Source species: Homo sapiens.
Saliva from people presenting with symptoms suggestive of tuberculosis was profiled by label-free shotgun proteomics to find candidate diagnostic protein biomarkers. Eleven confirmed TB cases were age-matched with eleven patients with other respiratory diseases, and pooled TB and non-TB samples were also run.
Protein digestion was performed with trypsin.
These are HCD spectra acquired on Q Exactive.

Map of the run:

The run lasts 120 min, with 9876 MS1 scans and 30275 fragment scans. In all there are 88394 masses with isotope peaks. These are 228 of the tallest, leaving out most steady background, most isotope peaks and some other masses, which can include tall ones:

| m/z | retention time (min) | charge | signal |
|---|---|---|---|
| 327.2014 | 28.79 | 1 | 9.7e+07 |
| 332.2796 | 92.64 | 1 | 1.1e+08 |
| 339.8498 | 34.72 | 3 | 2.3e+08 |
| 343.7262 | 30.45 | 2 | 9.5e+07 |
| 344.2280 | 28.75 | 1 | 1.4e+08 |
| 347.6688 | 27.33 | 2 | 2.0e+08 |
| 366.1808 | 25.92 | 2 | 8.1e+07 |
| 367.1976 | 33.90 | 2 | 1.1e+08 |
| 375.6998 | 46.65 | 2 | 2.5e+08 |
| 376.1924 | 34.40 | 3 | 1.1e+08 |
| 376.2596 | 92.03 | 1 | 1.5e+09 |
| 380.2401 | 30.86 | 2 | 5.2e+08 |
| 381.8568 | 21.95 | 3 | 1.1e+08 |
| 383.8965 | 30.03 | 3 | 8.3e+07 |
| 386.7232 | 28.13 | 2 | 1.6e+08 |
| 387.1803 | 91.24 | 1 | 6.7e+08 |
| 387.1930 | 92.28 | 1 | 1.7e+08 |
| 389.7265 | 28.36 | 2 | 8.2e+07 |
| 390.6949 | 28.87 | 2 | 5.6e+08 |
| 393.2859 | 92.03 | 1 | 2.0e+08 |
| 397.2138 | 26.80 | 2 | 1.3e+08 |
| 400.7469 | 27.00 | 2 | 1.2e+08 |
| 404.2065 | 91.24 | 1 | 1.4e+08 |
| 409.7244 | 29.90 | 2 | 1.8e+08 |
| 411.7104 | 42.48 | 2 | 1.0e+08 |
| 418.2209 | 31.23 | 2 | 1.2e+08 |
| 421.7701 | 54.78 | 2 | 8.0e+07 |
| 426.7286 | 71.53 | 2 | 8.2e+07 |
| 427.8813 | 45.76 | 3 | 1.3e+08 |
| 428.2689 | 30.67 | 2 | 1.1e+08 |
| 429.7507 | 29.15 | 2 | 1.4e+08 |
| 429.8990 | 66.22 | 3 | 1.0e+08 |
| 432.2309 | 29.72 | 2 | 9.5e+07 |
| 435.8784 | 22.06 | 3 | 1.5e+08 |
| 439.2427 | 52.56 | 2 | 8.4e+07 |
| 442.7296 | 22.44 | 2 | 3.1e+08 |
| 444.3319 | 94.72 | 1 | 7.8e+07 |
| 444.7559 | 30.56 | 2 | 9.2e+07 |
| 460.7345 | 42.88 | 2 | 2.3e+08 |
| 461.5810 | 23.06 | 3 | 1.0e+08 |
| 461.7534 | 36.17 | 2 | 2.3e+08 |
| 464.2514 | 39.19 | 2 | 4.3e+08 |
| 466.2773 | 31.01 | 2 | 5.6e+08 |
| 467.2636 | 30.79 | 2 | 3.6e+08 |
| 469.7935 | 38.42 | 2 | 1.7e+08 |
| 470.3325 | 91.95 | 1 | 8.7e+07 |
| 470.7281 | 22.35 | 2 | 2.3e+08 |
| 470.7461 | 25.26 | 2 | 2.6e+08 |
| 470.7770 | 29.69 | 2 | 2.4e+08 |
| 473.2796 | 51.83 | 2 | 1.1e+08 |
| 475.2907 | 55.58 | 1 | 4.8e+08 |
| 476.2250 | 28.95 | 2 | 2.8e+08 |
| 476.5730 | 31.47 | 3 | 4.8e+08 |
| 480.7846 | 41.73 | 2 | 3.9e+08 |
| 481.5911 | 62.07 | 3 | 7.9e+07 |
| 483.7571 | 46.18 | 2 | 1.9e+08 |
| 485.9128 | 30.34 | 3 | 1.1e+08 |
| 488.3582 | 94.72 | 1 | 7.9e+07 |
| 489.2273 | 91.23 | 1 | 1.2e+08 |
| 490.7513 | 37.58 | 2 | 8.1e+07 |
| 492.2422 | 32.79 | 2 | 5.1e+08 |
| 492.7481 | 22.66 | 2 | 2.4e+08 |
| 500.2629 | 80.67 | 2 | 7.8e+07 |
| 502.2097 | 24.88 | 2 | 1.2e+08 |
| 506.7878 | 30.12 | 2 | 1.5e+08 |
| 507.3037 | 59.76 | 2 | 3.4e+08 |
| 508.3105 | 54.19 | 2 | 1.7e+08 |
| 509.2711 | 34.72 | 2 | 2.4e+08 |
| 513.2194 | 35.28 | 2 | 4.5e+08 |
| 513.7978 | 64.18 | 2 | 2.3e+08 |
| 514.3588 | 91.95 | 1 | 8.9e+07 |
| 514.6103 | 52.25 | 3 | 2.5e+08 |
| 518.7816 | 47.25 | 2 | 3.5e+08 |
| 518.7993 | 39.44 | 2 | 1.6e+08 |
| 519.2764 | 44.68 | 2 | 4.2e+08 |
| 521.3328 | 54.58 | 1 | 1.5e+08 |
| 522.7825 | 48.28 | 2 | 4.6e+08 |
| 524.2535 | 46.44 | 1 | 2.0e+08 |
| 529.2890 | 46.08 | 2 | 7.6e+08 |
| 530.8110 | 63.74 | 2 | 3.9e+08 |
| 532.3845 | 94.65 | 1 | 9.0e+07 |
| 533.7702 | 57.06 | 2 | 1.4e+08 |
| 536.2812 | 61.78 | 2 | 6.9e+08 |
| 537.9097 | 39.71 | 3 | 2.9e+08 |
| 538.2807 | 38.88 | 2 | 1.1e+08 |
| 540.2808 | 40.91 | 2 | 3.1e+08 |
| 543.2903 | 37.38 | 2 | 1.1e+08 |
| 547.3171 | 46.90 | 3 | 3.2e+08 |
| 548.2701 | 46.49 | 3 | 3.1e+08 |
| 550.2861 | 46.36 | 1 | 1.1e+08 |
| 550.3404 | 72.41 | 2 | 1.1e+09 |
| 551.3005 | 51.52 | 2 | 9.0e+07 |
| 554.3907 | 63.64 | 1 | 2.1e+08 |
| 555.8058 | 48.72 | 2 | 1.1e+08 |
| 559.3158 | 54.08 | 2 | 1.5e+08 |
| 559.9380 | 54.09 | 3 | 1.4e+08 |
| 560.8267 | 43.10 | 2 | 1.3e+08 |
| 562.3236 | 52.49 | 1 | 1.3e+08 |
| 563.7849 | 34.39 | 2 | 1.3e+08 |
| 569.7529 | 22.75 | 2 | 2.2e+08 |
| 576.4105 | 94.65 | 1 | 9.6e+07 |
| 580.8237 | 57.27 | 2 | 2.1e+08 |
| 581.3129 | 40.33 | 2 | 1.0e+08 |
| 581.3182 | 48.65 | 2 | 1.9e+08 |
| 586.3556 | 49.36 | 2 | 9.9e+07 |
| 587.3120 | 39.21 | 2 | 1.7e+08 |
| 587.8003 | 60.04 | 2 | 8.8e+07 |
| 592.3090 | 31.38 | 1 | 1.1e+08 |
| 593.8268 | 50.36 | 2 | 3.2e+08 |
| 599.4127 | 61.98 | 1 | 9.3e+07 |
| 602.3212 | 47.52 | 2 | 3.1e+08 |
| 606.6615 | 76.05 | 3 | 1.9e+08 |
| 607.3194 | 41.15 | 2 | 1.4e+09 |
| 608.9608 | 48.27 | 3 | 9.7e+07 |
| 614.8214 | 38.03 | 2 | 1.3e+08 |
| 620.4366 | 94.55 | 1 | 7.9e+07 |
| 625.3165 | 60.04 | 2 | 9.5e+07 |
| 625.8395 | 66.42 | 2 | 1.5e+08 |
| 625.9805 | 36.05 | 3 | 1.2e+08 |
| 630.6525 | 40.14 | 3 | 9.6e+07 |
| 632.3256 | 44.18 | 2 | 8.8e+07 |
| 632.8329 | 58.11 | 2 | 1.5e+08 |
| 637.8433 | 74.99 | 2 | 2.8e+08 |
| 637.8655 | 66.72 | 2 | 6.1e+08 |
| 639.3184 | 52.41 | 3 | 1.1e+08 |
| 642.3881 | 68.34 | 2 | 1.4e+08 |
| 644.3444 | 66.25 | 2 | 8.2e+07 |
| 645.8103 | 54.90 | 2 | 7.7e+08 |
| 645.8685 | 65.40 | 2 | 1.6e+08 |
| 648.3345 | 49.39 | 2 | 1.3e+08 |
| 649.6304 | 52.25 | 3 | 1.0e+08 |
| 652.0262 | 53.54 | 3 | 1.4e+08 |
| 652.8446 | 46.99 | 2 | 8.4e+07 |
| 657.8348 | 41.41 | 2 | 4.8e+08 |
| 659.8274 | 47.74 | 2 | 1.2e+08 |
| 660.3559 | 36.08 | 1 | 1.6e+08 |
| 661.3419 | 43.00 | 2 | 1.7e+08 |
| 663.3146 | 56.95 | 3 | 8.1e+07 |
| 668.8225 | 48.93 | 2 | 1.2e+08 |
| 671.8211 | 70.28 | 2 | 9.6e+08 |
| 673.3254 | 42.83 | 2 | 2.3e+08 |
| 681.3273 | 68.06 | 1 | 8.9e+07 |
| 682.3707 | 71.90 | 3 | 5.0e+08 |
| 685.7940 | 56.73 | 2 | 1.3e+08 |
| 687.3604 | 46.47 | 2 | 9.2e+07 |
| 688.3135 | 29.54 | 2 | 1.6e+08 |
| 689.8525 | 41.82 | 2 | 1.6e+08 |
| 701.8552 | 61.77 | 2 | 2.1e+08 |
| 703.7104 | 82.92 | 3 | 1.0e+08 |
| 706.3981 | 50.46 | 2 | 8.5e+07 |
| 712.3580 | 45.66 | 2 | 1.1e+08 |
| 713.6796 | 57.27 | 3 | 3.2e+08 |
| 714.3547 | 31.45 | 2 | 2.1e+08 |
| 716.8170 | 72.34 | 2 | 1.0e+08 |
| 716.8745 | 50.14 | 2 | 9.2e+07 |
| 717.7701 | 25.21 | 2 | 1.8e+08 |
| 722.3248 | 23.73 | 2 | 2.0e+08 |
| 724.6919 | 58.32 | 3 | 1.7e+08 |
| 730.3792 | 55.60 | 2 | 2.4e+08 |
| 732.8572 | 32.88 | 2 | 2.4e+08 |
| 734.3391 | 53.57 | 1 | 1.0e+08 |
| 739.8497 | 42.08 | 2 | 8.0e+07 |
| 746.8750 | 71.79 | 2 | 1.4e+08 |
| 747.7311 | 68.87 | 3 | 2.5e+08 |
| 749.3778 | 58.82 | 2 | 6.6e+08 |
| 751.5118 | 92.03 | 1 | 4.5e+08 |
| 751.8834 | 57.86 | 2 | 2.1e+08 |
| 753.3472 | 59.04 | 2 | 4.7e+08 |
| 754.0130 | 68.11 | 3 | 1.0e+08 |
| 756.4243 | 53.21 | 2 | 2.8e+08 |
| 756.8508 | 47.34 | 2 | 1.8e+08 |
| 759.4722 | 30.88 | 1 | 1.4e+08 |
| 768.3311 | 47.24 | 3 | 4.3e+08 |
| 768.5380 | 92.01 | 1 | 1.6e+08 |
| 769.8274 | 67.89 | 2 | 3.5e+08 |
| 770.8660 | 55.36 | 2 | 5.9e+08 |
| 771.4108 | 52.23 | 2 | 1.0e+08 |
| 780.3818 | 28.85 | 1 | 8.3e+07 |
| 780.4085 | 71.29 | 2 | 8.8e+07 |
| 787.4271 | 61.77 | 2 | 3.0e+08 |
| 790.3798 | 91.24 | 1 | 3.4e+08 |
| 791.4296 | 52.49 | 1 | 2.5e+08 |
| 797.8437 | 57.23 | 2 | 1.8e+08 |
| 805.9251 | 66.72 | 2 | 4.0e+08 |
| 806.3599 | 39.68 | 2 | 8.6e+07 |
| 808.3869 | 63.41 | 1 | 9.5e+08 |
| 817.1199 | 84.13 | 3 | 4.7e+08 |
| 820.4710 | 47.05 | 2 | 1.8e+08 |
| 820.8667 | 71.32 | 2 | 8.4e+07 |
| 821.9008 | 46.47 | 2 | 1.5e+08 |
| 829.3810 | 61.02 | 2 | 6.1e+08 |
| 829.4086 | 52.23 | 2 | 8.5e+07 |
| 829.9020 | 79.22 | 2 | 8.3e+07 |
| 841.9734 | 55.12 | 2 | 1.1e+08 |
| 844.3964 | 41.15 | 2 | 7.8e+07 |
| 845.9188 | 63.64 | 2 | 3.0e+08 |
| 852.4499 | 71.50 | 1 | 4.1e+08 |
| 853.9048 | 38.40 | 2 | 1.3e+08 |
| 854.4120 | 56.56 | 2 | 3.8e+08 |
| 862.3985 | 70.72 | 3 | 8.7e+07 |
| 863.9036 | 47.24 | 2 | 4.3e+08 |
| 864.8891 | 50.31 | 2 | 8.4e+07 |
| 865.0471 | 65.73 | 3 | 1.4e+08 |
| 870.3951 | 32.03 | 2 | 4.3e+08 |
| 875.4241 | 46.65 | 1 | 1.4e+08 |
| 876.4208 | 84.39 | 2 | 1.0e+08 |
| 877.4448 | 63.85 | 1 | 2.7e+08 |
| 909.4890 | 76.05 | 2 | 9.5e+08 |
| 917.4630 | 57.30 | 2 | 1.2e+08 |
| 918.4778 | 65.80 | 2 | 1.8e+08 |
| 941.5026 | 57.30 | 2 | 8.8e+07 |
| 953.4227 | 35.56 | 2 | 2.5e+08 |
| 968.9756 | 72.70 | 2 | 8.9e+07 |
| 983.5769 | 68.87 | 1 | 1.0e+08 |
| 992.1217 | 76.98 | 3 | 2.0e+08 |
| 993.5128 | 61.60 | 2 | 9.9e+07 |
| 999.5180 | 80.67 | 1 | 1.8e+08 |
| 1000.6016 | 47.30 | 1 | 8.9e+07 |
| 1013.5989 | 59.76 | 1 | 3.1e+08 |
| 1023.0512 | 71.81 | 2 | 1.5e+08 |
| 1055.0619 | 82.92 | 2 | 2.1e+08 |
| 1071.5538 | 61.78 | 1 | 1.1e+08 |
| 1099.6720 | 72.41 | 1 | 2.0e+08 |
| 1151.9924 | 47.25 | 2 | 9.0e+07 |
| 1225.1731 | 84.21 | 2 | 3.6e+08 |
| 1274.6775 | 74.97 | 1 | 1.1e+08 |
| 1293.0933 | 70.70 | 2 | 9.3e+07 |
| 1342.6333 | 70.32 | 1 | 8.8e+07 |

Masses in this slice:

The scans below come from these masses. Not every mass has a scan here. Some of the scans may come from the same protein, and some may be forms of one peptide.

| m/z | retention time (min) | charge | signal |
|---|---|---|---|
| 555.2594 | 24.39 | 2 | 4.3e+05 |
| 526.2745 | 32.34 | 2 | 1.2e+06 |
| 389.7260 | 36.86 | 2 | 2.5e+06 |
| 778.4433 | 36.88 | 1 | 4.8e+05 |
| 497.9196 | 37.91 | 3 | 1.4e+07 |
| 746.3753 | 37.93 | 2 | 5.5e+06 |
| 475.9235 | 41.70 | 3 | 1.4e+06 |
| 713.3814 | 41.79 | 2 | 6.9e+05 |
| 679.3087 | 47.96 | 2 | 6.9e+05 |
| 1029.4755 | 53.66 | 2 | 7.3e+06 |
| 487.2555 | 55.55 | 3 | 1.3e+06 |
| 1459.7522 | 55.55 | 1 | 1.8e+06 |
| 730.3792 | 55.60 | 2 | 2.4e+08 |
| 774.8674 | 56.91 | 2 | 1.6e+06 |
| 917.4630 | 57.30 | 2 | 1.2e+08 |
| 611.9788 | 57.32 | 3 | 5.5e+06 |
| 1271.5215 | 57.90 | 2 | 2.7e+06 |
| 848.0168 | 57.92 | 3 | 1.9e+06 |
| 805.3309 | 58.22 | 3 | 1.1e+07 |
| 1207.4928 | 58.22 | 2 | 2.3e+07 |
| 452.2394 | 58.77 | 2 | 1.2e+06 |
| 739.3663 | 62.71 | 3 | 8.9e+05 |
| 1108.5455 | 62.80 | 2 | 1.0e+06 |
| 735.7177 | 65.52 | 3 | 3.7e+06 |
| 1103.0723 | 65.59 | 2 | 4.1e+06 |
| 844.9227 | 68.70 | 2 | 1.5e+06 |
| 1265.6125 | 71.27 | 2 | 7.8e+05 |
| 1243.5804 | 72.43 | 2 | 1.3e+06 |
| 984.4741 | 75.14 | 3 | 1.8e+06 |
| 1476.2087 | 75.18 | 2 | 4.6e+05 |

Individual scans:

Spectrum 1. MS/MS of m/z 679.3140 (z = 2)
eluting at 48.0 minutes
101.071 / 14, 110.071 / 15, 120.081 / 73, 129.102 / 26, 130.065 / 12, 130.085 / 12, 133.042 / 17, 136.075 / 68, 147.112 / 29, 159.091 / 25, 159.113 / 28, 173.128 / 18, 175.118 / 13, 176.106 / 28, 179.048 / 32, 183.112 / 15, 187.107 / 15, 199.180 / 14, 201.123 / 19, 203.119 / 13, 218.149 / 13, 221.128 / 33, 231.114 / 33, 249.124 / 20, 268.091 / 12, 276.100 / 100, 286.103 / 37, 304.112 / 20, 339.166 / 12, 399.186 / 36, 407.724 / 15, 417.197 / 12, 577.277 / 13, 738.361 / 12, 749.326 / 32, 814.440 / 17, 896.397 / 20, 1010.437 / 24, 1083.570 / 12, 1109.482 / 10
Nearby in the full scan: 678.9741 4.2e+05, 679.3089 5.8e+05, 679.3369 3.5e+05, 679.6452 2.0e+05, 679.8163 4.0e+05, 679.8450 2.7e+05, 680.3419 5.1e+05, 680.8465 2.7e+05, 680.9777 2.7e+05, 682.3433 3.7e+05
Best hit: FTVNFGDTEEAK (99%)
Source protein: Alpha-1-antitrypsin (SERPINA1, P01009)
Fragment assignments: immonium F 120.081 | b2-H2O 231.114 | a2 221.128 | y7 749.326 | y1 147.112 | y1-H2O 129.102 | y9 1010.437 | y8 896.397 | b2 249.124 | y2-NH3 201.123 | y2 218.149 | y5 577.277 | y1-NH3 130.085

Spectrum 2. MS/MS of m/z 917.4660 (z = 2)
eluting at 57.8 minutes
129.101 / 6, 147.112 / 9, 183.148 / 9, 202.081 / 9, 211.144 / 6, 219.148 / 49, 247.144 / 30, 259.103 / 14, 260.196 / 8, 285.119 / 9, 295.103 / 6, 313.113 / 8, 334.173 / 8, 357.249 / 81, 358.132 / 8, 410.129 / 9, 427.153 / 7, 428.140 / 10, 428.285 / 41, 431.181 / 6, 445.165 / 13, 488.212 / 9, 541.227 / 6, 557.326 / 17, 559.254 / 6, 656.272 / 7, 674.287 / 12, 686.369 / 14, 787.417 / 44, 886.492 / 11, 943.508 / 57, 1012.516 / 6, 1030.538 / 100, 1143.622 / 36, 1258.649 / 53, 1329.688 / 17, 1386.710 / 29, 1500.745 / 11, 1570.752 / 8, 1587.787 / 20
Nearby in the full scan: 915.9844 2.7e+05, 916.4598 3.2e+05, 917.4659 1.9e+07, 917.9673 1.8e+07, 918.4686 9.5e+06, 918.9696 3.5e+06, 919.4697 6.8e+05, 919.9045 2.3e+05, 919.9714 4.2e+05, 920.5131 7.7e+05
Best hit: VFSNGADLSGVTEEAPLK (99%)
Source protein: Alpha-1-antitrypsin (SERPINA1, P01009)
Fragment assignments: y10 1030.538 | y3 357.249 | y9 943.508 | y12 1258.649 | a2 219.148 | y7 787.417 | y4 428.285 | y11 1143.622 | b2 247.144 | y14 1386.710 | y16 1587.787 | y13 1329.688 | y5 557.326 | y6 686.369 | internal SNG 259.103 | y15 1500.745 | y8 886.492 | internal SN 202.081 | y1 147.112 | b5-NH3 488.212 | internal PL-CO 183.148 | y2 260.196 | b3 334.173 | y16-NH3 1570.752 | internal NGAD 358.132 | internal PL 211.144 | y1-H2O 129.101 | b6-NH3 559.254

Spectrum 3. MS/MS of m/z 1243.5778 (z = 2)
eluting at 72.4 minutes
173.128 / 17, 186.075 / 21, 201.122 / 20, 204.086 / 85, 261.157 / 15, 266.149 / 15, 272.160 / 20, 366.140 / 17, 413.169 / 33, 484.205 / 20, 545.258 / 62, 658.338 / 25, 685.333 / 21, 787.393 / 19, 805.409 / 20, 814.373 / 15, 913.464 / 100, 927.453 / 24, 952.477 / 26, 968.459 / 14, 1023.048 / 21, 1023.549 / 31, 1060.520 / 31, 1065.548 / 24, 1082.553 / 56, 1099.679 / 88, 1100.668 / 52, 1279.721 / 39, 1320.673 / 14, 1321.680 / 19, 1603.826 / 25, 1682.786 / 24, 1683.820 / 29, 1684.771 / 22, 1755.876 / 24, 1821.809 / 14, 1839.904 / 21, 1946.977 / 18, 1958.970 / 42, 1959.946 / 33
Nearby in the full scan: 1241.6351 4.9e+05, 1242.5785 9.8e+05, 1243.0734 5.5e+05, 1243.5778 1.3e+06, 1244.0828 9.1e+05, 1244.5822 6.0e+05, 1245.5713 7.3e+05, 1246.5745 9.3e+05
Best hit: YLGN[Glycan:HexNAc2Hex2]ATAIFFLPDEGK (90%)
Source protein: Alpha-1-antitrypsin (SERPINA1, P01009)
Fragment assignments: HexNAc 204.086 | y5 545.258 | Y1 1958.970 | y8 952.477 | y6 658.338 | Y0 1755.876 | y9 1065.548 | HexNAc-H2O 186.075 | y7 805.409 | b8-NH3 787.393 | HexHexNAc 366.140

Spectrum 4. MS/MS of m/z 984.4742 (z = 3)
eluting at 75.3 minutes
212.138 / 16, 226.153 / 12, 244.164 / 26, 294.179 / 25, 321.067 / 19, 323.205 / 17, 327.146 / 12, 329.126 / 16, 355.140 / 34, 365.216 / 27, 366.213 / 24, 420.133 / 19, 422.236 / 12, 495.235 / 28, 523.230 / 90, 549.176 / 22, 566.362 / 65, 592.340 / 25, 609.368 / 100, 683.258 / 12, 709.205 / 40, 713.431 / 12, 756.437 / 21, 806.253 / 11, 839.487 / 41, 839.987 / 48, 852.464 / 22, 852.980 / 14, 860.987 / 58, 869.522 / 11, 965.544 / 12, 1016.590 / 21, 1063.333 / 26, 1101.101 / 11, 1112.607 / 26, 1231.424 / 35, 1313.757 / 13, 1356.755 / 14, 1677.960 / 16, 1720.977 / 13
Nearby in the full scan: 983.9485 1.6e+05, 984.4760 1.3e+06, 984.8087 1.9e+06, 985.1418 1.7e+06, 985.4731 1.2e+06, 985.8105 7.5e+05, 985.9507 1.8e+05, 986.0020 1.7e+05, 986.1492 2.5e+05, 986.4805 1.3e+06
Best hit: C[Carbamidomethyl]C[Carbamidomethyl]VEC[Carbamidomethyl]PPC[Carbamidomethyl]PAPPVAGPSVFLFPPK[Carbamyl]PK (90%)
Source protein: Immunoglobulin heavy constant gamma 2 (IGHG2, P01859)
Fragment assignments: y5 609.368 | internal PPC[Carbamidomethyl]PA 523.230 | y16++ 860.987 | b5 709.205 | b10 1231.424 | internal C[Carbamidomethyl]PP 355.140 | internal APPV 365.216 | y2 244.164 | b8 1063.333 | internal PPV 294.179 | y5-NH3 592.340 | internal PPK[Carbamyl] 366.213 | b4 549.176 | y16-NH3++ 852.464 | y6 756.437 | y8 1016.590 | b3 420.133 | b2 321.067 | internal C[Carbamidomethyl]PA 329.126 | y12 1356.755 | y16 1720.977 | y2-H2O 226.153 | internal PPVAG 422.236 | y7 869.522 | b6 806.253

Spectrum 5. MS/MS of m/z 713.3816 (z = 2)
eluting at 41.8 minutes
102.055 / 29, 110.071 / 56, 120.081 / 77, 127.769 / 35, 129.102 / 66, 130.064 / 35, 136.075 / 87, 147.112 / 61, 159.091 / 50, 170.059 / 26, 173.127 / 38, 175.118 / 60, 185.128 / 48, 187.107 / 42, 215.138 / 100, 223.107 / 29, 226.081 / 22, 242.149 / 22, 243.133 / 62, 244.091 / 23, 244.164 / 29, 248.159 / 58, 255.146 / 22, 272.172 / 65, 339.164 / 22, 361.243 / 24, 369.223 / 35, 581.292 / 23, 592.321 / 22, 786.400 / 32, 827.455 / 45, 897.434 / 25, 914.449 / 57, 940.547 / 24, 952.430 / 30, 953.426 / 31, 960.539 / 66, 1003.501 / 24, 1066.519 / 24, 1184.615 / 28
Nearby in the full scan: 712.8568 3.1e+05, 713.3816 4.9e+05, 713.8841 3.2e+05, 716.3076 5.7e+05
Best hit: LENELTHDIITK (99%)
Source protein: Alpha-1-antitrypsin (SERPINA1, P01009)
Fragment assignments: a2 215.138 | y1-H2O 129.102 | b2 243.133 | y1 147.112 | y2 248.159 | immonium H 110.071 | y7 827.455 | b8 isotope 953.426 | b8 952.430 | immonium E 102.055 | y8 940.547 | y3 361.243 | b5-H2O 581.292 | y10++ 592.321 | b3-H2O 339.164

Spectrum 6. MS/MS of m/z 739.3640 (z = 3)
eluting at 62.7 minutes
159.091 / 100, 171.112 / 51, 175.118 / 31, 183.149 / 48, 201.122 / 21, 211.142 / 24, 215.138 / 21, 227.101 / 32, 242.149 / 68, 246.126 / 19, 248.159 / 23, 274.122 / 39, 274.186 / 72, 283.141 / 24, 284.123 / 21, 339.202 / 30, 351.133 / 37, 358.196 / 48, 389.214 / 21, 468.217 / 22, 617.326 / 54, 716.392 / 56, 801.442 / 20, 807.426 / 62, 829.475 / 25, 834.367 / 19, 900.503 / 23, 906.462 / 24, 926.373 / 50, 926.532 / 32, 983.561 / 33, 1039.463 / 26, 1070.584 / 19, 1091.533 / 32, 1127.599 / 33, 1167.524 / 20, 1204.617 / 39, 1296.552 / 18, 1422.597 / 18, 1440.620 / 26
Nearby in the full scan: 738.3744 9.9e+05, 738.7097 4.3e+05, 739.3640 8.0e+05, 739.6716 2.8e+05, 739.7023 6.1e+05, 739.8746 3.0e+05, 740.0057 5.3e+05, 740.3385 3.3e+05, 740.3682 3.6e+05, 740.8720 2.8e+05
Best hit: MSAPGNAQFGQGSGPIVLDDVR (90%)
Source protein: Scavenger receptor cysteine-rich domain-containing protein DMBT1 (DMBT1, Q9UGM3)
Fragment assignments: y2 274.186 | y6 716.392 | y5 617.326 | y11 1127.599 | y9 983.561 | y8 926.532 | y1 175.118 | y7 829.475 | y18-H2O++ 906.462 | internal PGNAQ 468.217 | y3 389.214 | y10 1070.584

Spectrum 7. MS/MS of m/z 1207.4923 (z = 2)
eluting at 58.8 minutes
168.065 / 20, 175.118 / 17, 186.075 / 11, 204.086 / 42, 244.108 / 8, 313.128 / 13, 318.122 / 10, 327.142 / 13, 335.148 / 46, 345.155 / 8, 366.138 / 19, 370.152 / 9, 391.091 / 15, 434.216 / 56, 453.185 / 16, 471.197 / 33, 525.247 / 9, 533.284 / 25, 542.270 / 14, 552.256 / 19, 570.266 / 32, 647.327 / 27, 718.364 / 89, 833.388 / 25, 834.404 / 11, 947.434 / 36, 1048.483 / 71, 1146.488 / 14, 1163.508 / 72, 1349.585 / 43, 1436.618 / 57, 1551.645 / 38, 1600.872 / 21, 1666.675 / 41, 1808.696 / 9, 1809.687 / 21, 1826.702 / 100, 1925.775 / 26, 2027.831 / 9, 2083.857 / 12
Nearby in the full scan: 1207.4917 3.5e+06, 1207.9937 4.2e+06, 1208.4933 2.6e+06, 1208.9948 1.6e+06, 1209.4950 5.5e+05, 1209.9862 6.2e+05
Best hit: GSWGTVC[Carbamidomethyl]DDSWDTNDANVVC[Carbamidomethyl]R (99%)
Source protein: Scavenger receptor cysteine-rich domain-containing protein DMBT1 (DMBT1, Q9UGM3)
Fragment assignments: y15 1826.702 | y6 718.364 | y10 1163.508 | y9 1048.483 | y12 1436.618 | y3 434.216 | y2 335.148 | y11 1349.585 | y14 1666.675 | y13 1551.645 | y8 947.434 | b5-H2O 471.197 | b6-H2O 570.266 | y5 647.327 | y16 1925.775 | y7 833.388 | y4 533.284 | y15-NH3 1809.687 | y1 175.118 | internal C[Carbamidomethyl]DD 391.091 | y10-NH3 1146.488 | internal WGT-H2O 327.142 | b3-H2O 313.128 | y18 2083.857 | y2-NH3 318.122 | b4-H2O 370.152 | y15-H2O 1808.696 | internal WGT 345.155 | internal WG 244.108

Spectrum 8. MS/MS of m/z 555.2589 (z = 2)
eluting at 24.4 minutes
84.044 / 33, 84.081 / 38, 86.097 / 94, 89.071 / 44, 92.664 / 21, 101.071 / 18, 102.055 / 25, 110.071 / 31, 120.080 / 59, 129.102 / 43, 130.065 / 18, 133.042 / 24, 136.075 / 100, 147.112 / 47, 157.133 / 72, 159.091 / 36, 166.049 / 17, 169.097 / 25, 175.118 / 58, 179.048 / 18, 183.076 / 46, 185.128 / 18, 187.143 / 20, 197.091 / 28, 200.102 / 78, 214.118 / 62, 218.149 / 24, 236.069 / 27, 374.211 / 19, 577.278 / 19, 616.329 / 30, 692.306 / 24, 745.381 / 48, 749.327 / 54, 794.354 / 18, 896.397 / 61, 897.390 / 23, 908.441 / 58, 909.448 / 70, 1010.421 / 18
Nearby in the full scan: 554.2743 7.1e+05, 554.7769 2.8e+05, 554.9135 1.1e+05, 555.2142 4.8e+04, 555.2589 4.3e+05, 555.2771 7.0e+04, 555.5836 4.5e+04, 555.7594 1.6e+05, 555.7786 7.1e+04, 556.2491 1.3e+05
Against scan 1, the neutral mass is about 248.11 Da lighter. Shared peaks include that scan's y1, y2, y5, y7 and y8.
Best hit: VNFGDTEEAK (99%)
Source protein: Alpha-1-antitrypsin (SERPINA1, P01009)
Fragment assignments: b2 214.118 | y8 896.397 | immonium F 120.080 | y7 749.327 | y1 147.112 | y1-H2O 129.102 | immonium K-NH3 84.081 | immonium E-H2O 84.044 | b2-NH3 197.091 | immonium E 102.055 | y6 692.306 | y2 218.149 | y5 577.278

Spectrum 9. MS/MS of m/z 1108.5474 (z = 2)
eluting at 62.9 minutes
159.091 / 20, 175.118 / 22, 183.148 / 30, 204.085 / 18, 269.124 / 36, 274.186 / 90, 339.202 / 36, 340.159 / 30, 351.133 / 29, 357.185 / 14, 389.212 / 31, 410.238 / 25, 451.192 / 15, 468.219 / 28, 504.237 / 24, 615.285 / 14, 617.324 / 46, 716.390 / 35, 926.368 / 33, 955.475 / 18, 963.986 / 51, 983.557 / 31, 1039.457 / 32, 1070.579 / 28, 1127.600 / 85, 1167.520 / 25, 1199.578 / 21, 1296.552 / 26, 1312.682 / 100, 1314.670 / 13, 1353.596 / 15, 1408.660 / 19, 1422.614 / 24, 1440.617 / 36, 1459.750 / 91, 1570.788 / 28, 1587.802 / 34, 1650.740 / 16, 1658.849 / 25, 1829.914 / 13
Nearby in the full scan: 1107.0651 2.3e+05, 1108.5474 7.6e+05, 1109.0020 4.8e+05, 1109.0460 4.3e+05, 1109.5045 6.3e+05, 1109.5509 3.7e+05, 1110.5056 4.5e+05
Same neutral mass as scan 6, in a different charge state and at about the same time. Recurring here: that scan's y1, y2, y3, y5, y6, y9, y10 and y11.
Best hit: MSAPGNAQFGQGSGPIVLDDVR (90%)
Source protein: Scavenger receptor cysteine-rich domain-containing protein DMBT1 (DMBT1, Q9UGM3)
Fragment assignments: y13 1312.682 | y14 1459.750 | y2 274.186 | y11 1127.600 | y19++ 963.986 | y5 617.324 | internal PGN 269.124 | y6 716.390 | y15 1587.802 | y9 983.557 | y3 389.212 | internal APGN 340.159 | y10 1070.579 | y15-NH3 1570.788 | internal PGNAQ 468.219 | y16 1658.849 | y4 504.237 | y1 175.118 | y19-NH3++ 955.475 | internal PGNAQF 615.285 | y18 1829.914

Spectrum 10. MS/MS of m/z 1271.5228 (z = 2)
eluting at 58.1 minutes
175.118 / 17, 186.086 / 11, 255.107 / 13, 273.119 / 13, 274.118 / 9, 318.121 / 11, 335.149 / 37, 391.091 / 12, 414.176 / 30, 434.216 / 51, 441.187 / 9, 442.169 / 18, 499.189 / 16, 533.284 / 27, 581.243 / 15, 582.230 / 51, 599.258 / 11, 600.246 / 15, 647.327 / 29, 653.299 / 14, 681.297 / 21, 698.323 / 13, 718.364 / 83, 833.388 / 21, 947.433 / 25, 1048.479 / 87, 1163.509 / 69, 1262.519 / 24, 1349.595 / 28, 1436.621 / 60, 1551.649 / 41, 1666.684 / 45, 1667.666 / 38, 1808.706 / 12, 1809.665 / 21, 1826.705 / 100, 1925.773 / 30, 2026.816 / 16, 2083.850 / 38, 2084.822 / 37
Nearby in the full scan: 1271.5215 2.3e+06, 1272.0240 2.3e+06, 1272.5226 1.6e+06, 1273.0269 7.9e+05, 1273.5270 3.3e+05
Compared with scan 7, the neutral mass is about 128.06 Da heavier. Recurring here: scan 7's y10, y11, y12, y13, y14, y15, y16 and y18.
Best hit: QGSWGTVC[Carbamidomethyl]DDSWDTNDANVVC[Carbamidomethyl]R (99%)
Source protein: Scavenger receptor cysteine-rich domain-containing protein DMBT1 (DMBT1, Q9UGM3)
Fragment assignments: y15 1826.705 | y9 1048.479 | y6 718.364 | y10 1163.509 | y12 1436.621 | y3 434.216 | y14 1666.684 | y13 1551.649 | y18 2083.850 | y2 335.149 | y16 1925.773 | y5 647.327 | y11 1349.595 | y4 533.284 | y8 947.433 | prec-H2O++ 1262.519 | y7 833.388 | y15-NH3 1809.665 | b4-NH3 442.169 | y1 175.118 | y17 2026.816 | b5-NH3 499.189 | b6-NH3 600.246 | b3-H2O 255.107 | b3 273.119 | b7-H2O 698.323 | internal C[Carbamidomethyl]DD 391.091 | y15-H2O 1808.706 | y2-NH3 318.121 | b2 186.086 | b6-H2O 599.258 | b4-H2O 441.187 | internal SW 274.118

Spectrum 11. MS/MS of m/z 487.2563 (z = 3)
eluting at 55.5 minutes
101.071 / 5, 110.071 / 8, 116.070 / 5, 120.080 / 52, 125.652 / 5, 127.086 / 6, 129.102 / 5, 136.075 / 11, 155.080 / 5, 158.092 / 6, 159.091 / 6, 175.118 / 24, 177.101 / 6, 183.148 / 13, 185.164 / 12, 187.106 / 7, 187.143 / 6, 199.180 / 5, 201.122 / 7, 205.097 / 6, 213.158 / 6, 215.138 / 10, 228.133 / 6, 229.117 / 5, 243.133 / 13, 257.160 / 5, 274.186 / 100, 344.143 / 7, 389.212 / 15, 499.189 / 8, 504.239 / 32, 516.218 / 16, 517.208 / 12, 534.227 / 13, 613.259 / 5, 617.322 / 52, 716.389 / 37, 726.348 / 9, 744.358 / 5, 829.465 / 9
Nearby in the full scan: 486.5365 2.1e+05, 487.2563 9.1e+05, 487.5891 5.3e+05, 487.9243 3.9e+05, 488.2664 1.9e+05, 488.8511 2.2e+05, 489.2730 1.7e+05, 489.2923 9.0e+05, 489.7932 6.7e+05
Compared with scan 6, this peptide measures about 756.32 Da lighter. Recurring here: that scan's y1, y2, y3, y5, y6 and y7.
Best hit: FGQGSGPIVLDDVR (99%)
Source protein: Scavenger receptor cysteine-rich domain-containing protein DMBT1 (DMBT1, Q9UGM3)
Fragment assignments: y2 274.186 | y5 617.322 | immonium F 120.080 | y6 716.389 | y4 504.239 | y1 175.118 | b6-H2O 516.218 | y3 389.212 | b6 534.227 | internal IV-CO 185.164 | b8-H2O 726.348 | y7 829.465 | internal LDD 344.143 | internal LD-CO 201.122 | a2 177.101 | b2 205.097 | internal IV 213.158 | y1-NH3 158.092 | internal GP-CO 127.086 | b8 744.358 | immonium Q 101.071 | y2-NH3 257.160 | internal GP 155.080 | internal LD 229.117

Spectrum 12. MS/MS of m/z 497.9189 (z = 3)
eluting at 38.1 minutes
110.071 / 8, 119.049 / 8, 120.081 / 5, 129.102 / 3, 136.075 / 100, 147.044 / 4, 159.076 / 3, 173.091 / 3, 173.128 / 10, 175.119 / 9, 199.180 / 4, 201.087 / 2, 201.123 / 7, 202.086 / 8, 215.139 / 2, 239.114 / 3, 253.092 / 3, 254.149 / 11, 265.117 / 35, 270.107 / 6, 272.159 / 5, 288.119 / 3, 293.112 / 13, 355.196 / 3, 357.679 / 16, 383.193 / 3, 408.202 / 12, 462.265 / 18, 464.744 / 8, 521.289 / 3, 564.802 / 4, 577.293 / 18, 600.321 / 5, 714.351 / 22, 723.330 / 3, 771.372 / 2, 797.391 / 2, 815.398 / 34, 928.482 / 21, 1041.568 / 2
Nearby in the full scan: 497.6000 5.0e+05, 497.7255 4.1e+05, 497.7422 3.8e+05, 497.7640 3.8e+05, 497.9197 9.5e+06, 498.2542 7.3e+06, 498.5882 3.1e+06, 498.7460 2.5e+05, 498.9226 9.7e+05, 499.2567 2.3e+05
Best hit: YEASILTHDSSIR (99%)
Source protein: Fibrinogen gamma chain (FGG, P02679)
Fragment assignments: immonium Y 136.075 | a2 265.117 | y7 815.398 | y6 714.351 | y8 928.482 | y5 577.293 | y4 462.265 | y6++ 357.679 | b2 293.112 | y7++ 408.202 | internal ASI-H2O 254.149 | internal SI-CO 173.128 | y1 175.119 | y8++ 464.744 | immonium H 110.071 | internal SI 201.123 | internal EAS-H2O 270.107 | internal ASI 272.159 | y11++ 600.321 | y10++ 564.802 | internal EAS 288.119 | internal TH 239.114 | internal EA-CO 173.091 | y9++ 521.289 | internal AS 159.076 | internal HD 253.092 | y9 1041.568 | internal LT 215.139 | internal EA 201.087 | y7-H2O 797.391

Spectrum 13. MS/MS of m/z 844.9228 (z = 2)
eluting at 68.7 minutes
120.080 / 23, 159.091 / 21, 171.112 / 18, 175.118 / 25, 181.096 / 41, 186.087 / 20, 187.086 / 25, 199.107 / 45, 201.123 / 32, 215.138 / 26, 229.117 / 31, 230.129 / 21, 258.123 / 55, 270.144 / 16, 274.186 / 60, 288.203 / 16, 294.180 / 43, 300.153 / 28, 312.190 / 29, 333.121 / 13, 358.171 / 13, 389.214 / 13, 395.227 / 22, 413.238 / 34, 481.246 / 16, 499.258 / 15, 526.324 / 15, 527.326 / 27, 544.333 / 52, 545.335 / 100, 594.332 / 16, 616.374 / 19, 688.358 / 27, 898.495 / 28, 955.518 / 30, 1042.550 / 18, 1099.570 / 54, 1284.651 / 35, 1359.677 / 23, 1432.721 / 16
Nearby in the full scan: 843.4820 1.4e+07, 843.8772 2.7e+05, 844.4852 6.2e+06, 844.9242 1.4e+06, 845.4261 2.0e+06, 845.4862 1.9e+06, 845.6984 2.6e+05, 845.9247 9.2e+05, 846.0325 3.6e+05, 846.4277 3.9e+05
Best hit: AWFGQGSGPIALDDVR (99%)
Source protein: Scavenger receptor cysteine-rich domain-containing protein DMBT1 (DMBT1, Q9UGM3)
Fragment assignments: y2 274.186 | b2 258.123 | y11 1099.570 | y13 1284.651 | internal IALD 413.238 | y9 955.518 | y8 898.495 | internal ALD 300.153 | y6 688.358 | y1 175.118 | immonium F 120.080 | a2 230.129 | immonium W 159.091 | y10 1042.550 | y3 389.214

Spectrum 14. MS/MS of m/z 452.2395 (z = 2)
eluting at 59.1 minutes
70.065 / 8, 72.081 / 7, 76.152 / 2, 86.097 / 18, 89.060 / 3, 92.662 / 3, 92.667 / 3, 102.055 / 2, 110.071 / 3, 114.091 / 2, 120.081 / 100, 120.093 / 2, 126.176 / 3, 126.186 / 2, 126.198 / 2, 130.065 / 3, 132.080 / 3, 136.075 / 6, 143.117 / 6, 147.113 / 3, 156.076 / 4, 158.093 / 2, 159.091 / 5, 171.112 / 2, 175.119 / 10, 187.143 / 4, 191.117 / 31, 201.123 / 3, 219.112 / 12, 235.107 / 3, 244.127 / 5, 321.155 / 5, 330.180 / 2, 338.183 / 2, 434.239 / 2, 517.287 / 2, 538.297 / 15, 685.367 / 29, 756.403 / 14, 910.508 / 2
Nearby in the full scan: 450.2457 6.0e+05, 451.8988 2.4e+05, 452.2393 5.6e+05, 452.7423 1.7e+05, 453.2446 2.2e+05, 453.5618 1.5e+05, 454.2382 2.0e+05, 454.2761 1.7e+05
Best hit: FAFSLYR (99%)
Source protein: Alpha-1-antitrypsin (SERPINA1, P01009)
Fragment assignments: immonium F 120.081 | a2 191.117 | y5 685.367 | immonium L/I 86.097 | y4 538.297 | y6 756.403 | b2 219.112 | y1 175.119 | immonium Y 136.075 | y2-NH3 321.155 | internal SL 201.123 | internal FS 235.107 | y3-NH3 434.239 | y2 338.183 | y1-NH3 158.093

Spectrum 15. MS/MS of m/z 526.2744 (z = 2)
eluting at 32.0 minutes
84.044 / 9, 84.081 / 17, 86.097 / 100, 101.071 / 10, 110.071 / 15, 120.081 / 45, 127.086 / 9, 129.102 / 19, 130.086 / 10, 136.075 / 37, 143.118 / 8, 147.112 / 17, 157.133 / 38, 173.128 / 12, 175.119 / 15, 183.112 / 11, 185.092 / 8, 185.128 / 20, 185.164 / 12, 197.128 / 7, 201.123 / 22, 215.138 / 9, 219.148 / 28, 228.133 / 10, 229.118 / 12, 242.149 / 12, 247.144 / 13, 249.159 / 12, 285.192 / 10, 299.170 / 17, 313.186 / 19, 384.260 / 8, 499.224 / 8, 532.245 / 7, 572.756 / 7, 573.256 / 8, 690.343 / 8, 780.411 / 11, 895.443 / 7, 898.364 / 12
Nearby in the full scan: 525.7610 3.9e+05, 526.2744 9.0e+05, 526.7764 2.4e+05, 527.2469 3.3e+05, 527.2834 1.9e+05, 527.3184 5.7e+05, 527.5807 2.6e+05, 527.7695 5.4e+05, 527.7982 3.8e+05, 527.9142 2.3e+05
Best hit: LDGSVDFK[Carbamyl]K (25%)
Source protein: Fibrinogen gamma chain (FGG, P02679), if the peptide is right
Fragment assignments: immonium L/I 86.097 | immonium F 120.081 | a2 201.123 | y1-H2O 129.102 | immonium K-NH3 84.081 | y1 147.112 | b2 229.118 | y1-NH3 130.086

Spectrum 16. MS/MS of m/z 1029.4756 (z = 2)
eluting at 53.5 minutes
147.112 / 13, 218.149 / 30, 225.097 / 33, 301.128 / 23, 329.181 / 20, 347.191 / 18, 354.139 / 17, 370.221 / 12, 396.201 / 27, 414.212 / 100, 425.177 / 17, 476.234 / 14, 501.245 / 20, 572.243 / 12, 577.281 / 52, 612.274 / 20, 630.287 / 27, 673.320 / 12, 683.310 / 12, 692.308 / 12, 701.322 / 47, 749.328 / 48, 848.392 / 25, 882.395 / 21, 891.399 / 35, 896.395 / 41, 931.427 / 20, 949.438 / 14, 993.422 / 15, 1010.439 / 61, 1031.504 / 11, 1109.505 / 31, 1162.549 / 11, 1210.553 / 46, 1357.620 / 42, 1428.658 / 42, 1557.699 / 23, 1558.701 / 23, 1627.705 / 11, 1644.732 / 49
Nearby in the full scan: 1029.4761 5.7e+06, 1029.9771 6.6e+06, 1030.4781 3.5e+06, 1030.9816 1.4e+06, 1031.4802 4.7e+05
Relative to scan 1, this peptide measures about 700.32 Da heavier. Recurring here: that scan's y1, y2, y5, y7, y8 and y9. Shifted by that mass: that scan's b2 to 949.438 (b8 here).
Best hit: LYHSEAFTVNFGDTEEAK (99%)
Source protein: Alpha-1-antitrypsin (SERPINA1, P01009)
Fragment assignments: b3 414.212 | y9 1010.439 | y5 577.281 | y15 1644.732 | y7 749.328 | b6 701.322 | y11 1210.553 | y12 1357.620 | y13 1428.658 | y8 896.395 | y16++ 891.399 | internal HS 225.097 | y10 1109.505 | y2 218.149 | b3-H2O 396.201 | b5 630.287 | b7 848.392 | y14 isotope 1558.701 | internal YH 301.128 | y14 1557.699 | y16-H2O++ 882.395 | b5-H2O 612.274 | y3-H2O 329.181 | b4 501.245 | b8-H2O 931.427 | y3 347.191 | internal HSEA 425.177 | internal HSE 354.139 | b8 949.438 | y4 476.234 | y1 147.112 | y6 692.308 | b6-H2O 683.310 | y15-NH3 1627.705 | b10 1162.549

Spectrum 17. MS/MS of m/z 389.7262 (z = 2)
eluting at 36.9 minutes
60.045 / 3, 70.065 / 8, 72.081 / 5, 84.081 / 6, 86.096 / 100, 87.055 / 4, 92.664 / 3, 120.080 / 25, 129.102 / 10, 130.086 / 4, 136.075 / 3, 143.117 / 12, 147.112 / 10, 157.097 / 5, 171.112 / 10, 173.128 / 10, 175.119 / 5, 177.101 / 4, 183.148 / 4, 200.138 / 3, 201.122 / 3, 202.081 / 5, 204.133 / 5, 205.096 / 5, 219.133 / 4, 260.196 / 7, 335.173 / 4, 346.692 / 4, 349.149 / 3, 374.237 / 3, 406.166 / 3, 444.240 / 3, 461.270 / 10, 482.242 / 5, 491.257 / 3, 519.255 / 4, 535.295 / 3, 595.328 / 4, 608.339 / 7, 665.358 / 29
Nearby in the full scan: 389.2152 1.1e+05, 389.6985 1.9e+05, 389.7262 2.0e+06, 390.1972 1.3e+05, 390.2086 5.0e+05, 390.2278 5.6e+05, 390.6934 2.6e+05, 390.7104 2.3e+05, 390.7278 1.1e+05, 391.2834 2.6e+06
Best hit: LGFSNLK (99%)
Source protein: Scavenger receptor cysteine-rich domain-containing protein DMBT1 (DMBT1, Q9UGM3)
Fragment assignments: immonium L/I 86.096 | y6 665.358 | immonium F 120.080 | a2 143.117 | y4 461.270 | b2 171.112 | y1-H2O 129.102 | y1 147.112 | y5 608.339 | y2 260.196 | immonium K-NH3 84.081 | internal SN 202.081 | internal GF 205.096 | immonium N 87.055 | y1-NH3 130.086 | b5 519.255 | internal GF-CO 177.101 | y3 374.237 | a5 491.257 | immonium S 60.045 | internal FSN 349.149 | y4-NH3 444.240

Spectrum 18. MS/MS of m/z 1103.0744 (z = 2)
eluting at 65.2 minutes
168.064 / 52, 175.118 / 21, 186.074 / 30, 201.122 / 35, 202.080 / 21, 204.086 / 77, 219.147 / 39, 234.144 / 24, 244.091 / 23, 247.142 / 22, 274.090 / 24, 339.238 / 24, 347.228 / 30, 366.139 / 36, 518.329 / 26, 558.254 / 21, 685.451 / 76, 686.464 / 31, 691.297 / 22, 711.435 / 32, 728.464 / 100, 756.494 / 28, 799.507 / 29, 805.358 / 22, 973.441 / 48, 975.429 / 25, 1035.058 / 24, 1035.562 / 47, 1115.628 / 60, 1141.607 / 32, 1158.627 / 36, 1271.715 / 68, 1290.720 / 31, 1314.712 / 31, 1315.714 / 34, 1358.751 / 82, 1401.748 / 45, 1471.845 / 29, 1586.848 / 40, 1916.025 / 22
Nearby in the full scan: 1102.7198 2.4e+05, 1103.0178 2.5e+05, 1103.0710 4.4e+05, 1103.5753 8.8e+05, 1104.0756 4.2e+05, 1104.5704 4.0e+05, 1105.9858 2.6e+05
Against scan 2, this peptide measures about 371.22 Da heavier. Shared peaks include scan 2's b2. Shifted by that mass: scan 2's y1 to 518.329 (y4 here), y3 to 728.464 (y6 here), y4 to 799.507 (y7 here), y7 to 1158.627 (y10 here), y9 to 1314.712 (y12 here).
Best hit: VFSNGADLSGVTEEAPLK[Carbamyl]LSK (90%)
Source protein: Alpha-1-antitrypsin (SERPINA1, P01009)
Fragment assignments: y6 728.464 | y13 1401.748 | a2 219.147 | y10 1158.627 | y12 isotope 1315.714 | y6-NH3 711.435 | y10-NH3 1141.607 | y12 1314.712 | y3 347.228 | y7 799.507 | y4 518.329 | y2 234.144 | internal GAD 244.091 | b2 247.142 | b7 691.297 | b6-H2O 558.254

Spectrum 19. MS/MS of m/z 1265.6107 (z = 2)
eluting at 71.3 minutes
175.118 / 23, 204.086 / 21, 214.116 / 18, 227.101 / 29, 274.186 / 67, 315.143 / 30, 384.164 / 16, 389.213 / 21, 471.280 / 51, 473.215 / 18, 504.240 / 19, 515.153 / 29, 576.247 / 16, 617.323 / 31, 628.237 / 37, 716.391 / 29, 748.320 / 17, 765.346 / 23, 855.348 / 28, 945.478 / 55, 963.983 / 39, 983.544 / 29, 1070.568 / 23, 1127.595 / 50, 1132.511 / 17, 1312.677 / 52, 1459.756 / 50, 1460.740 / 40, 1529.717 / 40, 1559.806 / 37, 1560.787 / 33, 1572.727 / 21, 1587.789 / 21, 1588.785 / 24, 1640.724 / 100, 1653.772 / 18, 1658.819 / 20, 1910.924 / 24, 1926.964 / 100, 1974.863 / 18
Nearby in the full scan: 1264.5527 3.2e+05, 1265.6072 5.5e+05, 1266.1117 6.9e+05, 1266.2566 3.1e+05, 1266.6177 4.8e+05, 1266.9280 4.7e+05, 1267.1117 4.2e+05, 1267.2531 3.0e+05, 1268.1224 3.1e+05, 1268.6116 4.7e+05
Compared with scan 9, this peptide measures about 314.13 Da heavier. The peaks in common include that scan's y9, y10, y11, y13, y14, y15, y16 and y19++.
Best hit: GWAMSAPGNAQFGQGSGPIVLDDVR (99%)
Source protein: Scavenger receptor cysteine-rich domain-containing protein DMBT1 (DMBT1, Q9UGM3)
Fragment assignments: y19 1926.964 | y2 274.186 | y13 1312.677 | y11 1127.595 | y14 1459.756 | y19++ 963.983 | y5 617.323 | b3 315.143 | y9 983.544 | y6 716.391 | b9-NH3 855.348 | y15 isotope 1588.785 | y10 1070.568 | y1 175.118 | y15 1587.789 | y3 389.213 | y16 1658.819 | y4 504.240

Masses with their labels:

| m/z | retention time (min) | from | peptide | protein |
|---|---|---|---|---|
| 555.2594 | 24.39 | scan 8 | VNFGDTEEAK | SERPINA1 |
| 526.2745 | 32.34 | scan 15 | LDGSVDFK[Carbamyl]K (only a guess) | FGG, if the peptide is right |
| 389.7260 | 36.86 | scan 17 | LGFSNLK | DMBT1 |
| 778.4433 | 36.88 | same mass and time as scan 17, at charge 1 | LGFSNLK | DMBT1 |
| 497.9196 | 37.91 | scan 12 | YEASILTHDSSIR | FGG |
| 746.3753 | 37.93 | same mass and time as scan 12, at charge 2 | YEASILTHDSSIR | FGG |
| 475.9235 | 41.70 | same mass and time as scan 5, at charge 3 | LENELTHDIITK | SERPINA1 |
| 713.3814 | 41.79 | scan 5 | LENELTHDIITK | SERPINA1 |
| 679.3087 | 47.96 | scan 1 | FTVNFGDTEEAK | SERPINA1 |
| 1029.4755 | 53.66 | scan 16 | LYHSEAFTVNFGDTEEAK | SERPINA1 |
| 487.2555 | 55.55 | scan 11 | FGQGSGPIVLDDVR | DMBT1 |
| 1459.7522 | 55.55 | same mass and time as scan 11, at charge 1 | FGQGSGPIVLDDVR | DMBT1 |
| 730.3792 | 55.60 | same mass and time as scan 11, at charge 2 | FGQGSGPIVLDDVR | DMBT1 |
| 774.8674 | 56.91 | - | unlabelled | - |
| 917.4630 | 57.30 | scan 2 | VFSNGADLSGVTEEAPLK | SERPINA1 |
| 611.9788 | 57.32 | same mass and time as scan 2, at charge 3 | VFSNGADLSGVTEEAPLK | SERPINA1 |
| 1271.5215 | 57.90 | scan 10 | QGSWGTVC[Carbamidomethyl]DDSWDTNDANVVC[Carbamidomethyl]R | DMBT1 |
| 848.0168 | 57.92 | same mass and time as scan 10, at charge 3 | QGSWGTVC[Carbamidomethyl]DDSWDTNDANVVC[Carbamidomethyl]R | DMBT1 |
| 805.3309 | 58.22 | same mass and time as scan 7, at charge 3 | GSWGTVC[Carbamidomethyl]DDSWDTNDANVVC[Carbamidomethyl]R | DMBT1 |
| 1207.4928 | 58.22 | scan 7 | GSWGTVC[Carbamidomethyl]DDSWDTNDANVVC[Carbamidomethyl]R | DMBT1 |
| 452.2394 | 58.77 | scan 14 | FAFSLYR | SERPINA1 |
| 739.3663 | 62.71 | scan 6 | MSAPGNAQFGQGSGPIVLDDVR | DMBT1 |
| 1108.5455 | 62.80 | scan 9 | MSAPGNAQFGQGSGPIVLDDVR | DMBT1 |
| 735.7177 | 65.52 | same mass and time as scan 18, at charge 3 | VFSNGADLSGVTEEAPLK[Carbamyl]LSK | SERPINA1 |
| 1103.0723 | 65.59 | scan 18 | VFSNGADLSGVTEEAPLK[Carbamyl]LSK | SERPINA1 |
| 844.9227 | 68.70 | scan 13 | AWFGQGSGPIALDDVR | DMBT1 |
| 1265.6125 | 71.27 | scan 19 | GWAMSAPGNAQFGQGSGPIVLDDVR | DMBT1 |
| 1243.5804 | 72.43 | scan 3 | YLGN[Glycan:HexNAc2Hex2]ATAIFFLPDEGK | SERPINA1 |
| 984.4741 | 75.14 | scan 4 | C[Carbamidomethyl]C[Carbamidomethyl]VEC[Carbamidomethyl]PPC[Carbamidomethyl]PAPPVAGPSVFLFPPK[Carbamyl]PK | IGHG2 |
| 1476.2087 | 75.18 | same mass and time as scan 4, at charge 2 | C[Carbamidomethyl]C[Carbamidomethyl]VEC[Carbamidomethyl]PPC[Carbamidomethyl]PAPPVAGPSVFLFPPK[Carbamyl]PK | IGHG2 |

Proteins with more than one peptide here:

- Scans 1, 2, 3, 5, 8, 14, 16 and 18: 8 peptides of Alpha-1-antitrypsin (SERPINA1, P01009). These scans cover residues 57-63, 161-178, 268-283, 287-298 and 335-355 of its 418 residues.
- Scans 6, 7, 9, 10, 11, 13, 17 and 19: 7 peptides of Scavenger receptor cysteine-rich domain-containing protein DMBT1 (DMBT1, Q9UGM3). These scans cover residues 121-141, 155-170, 278-302, 1011-1032 and 1806-1812 of its 2413 residues.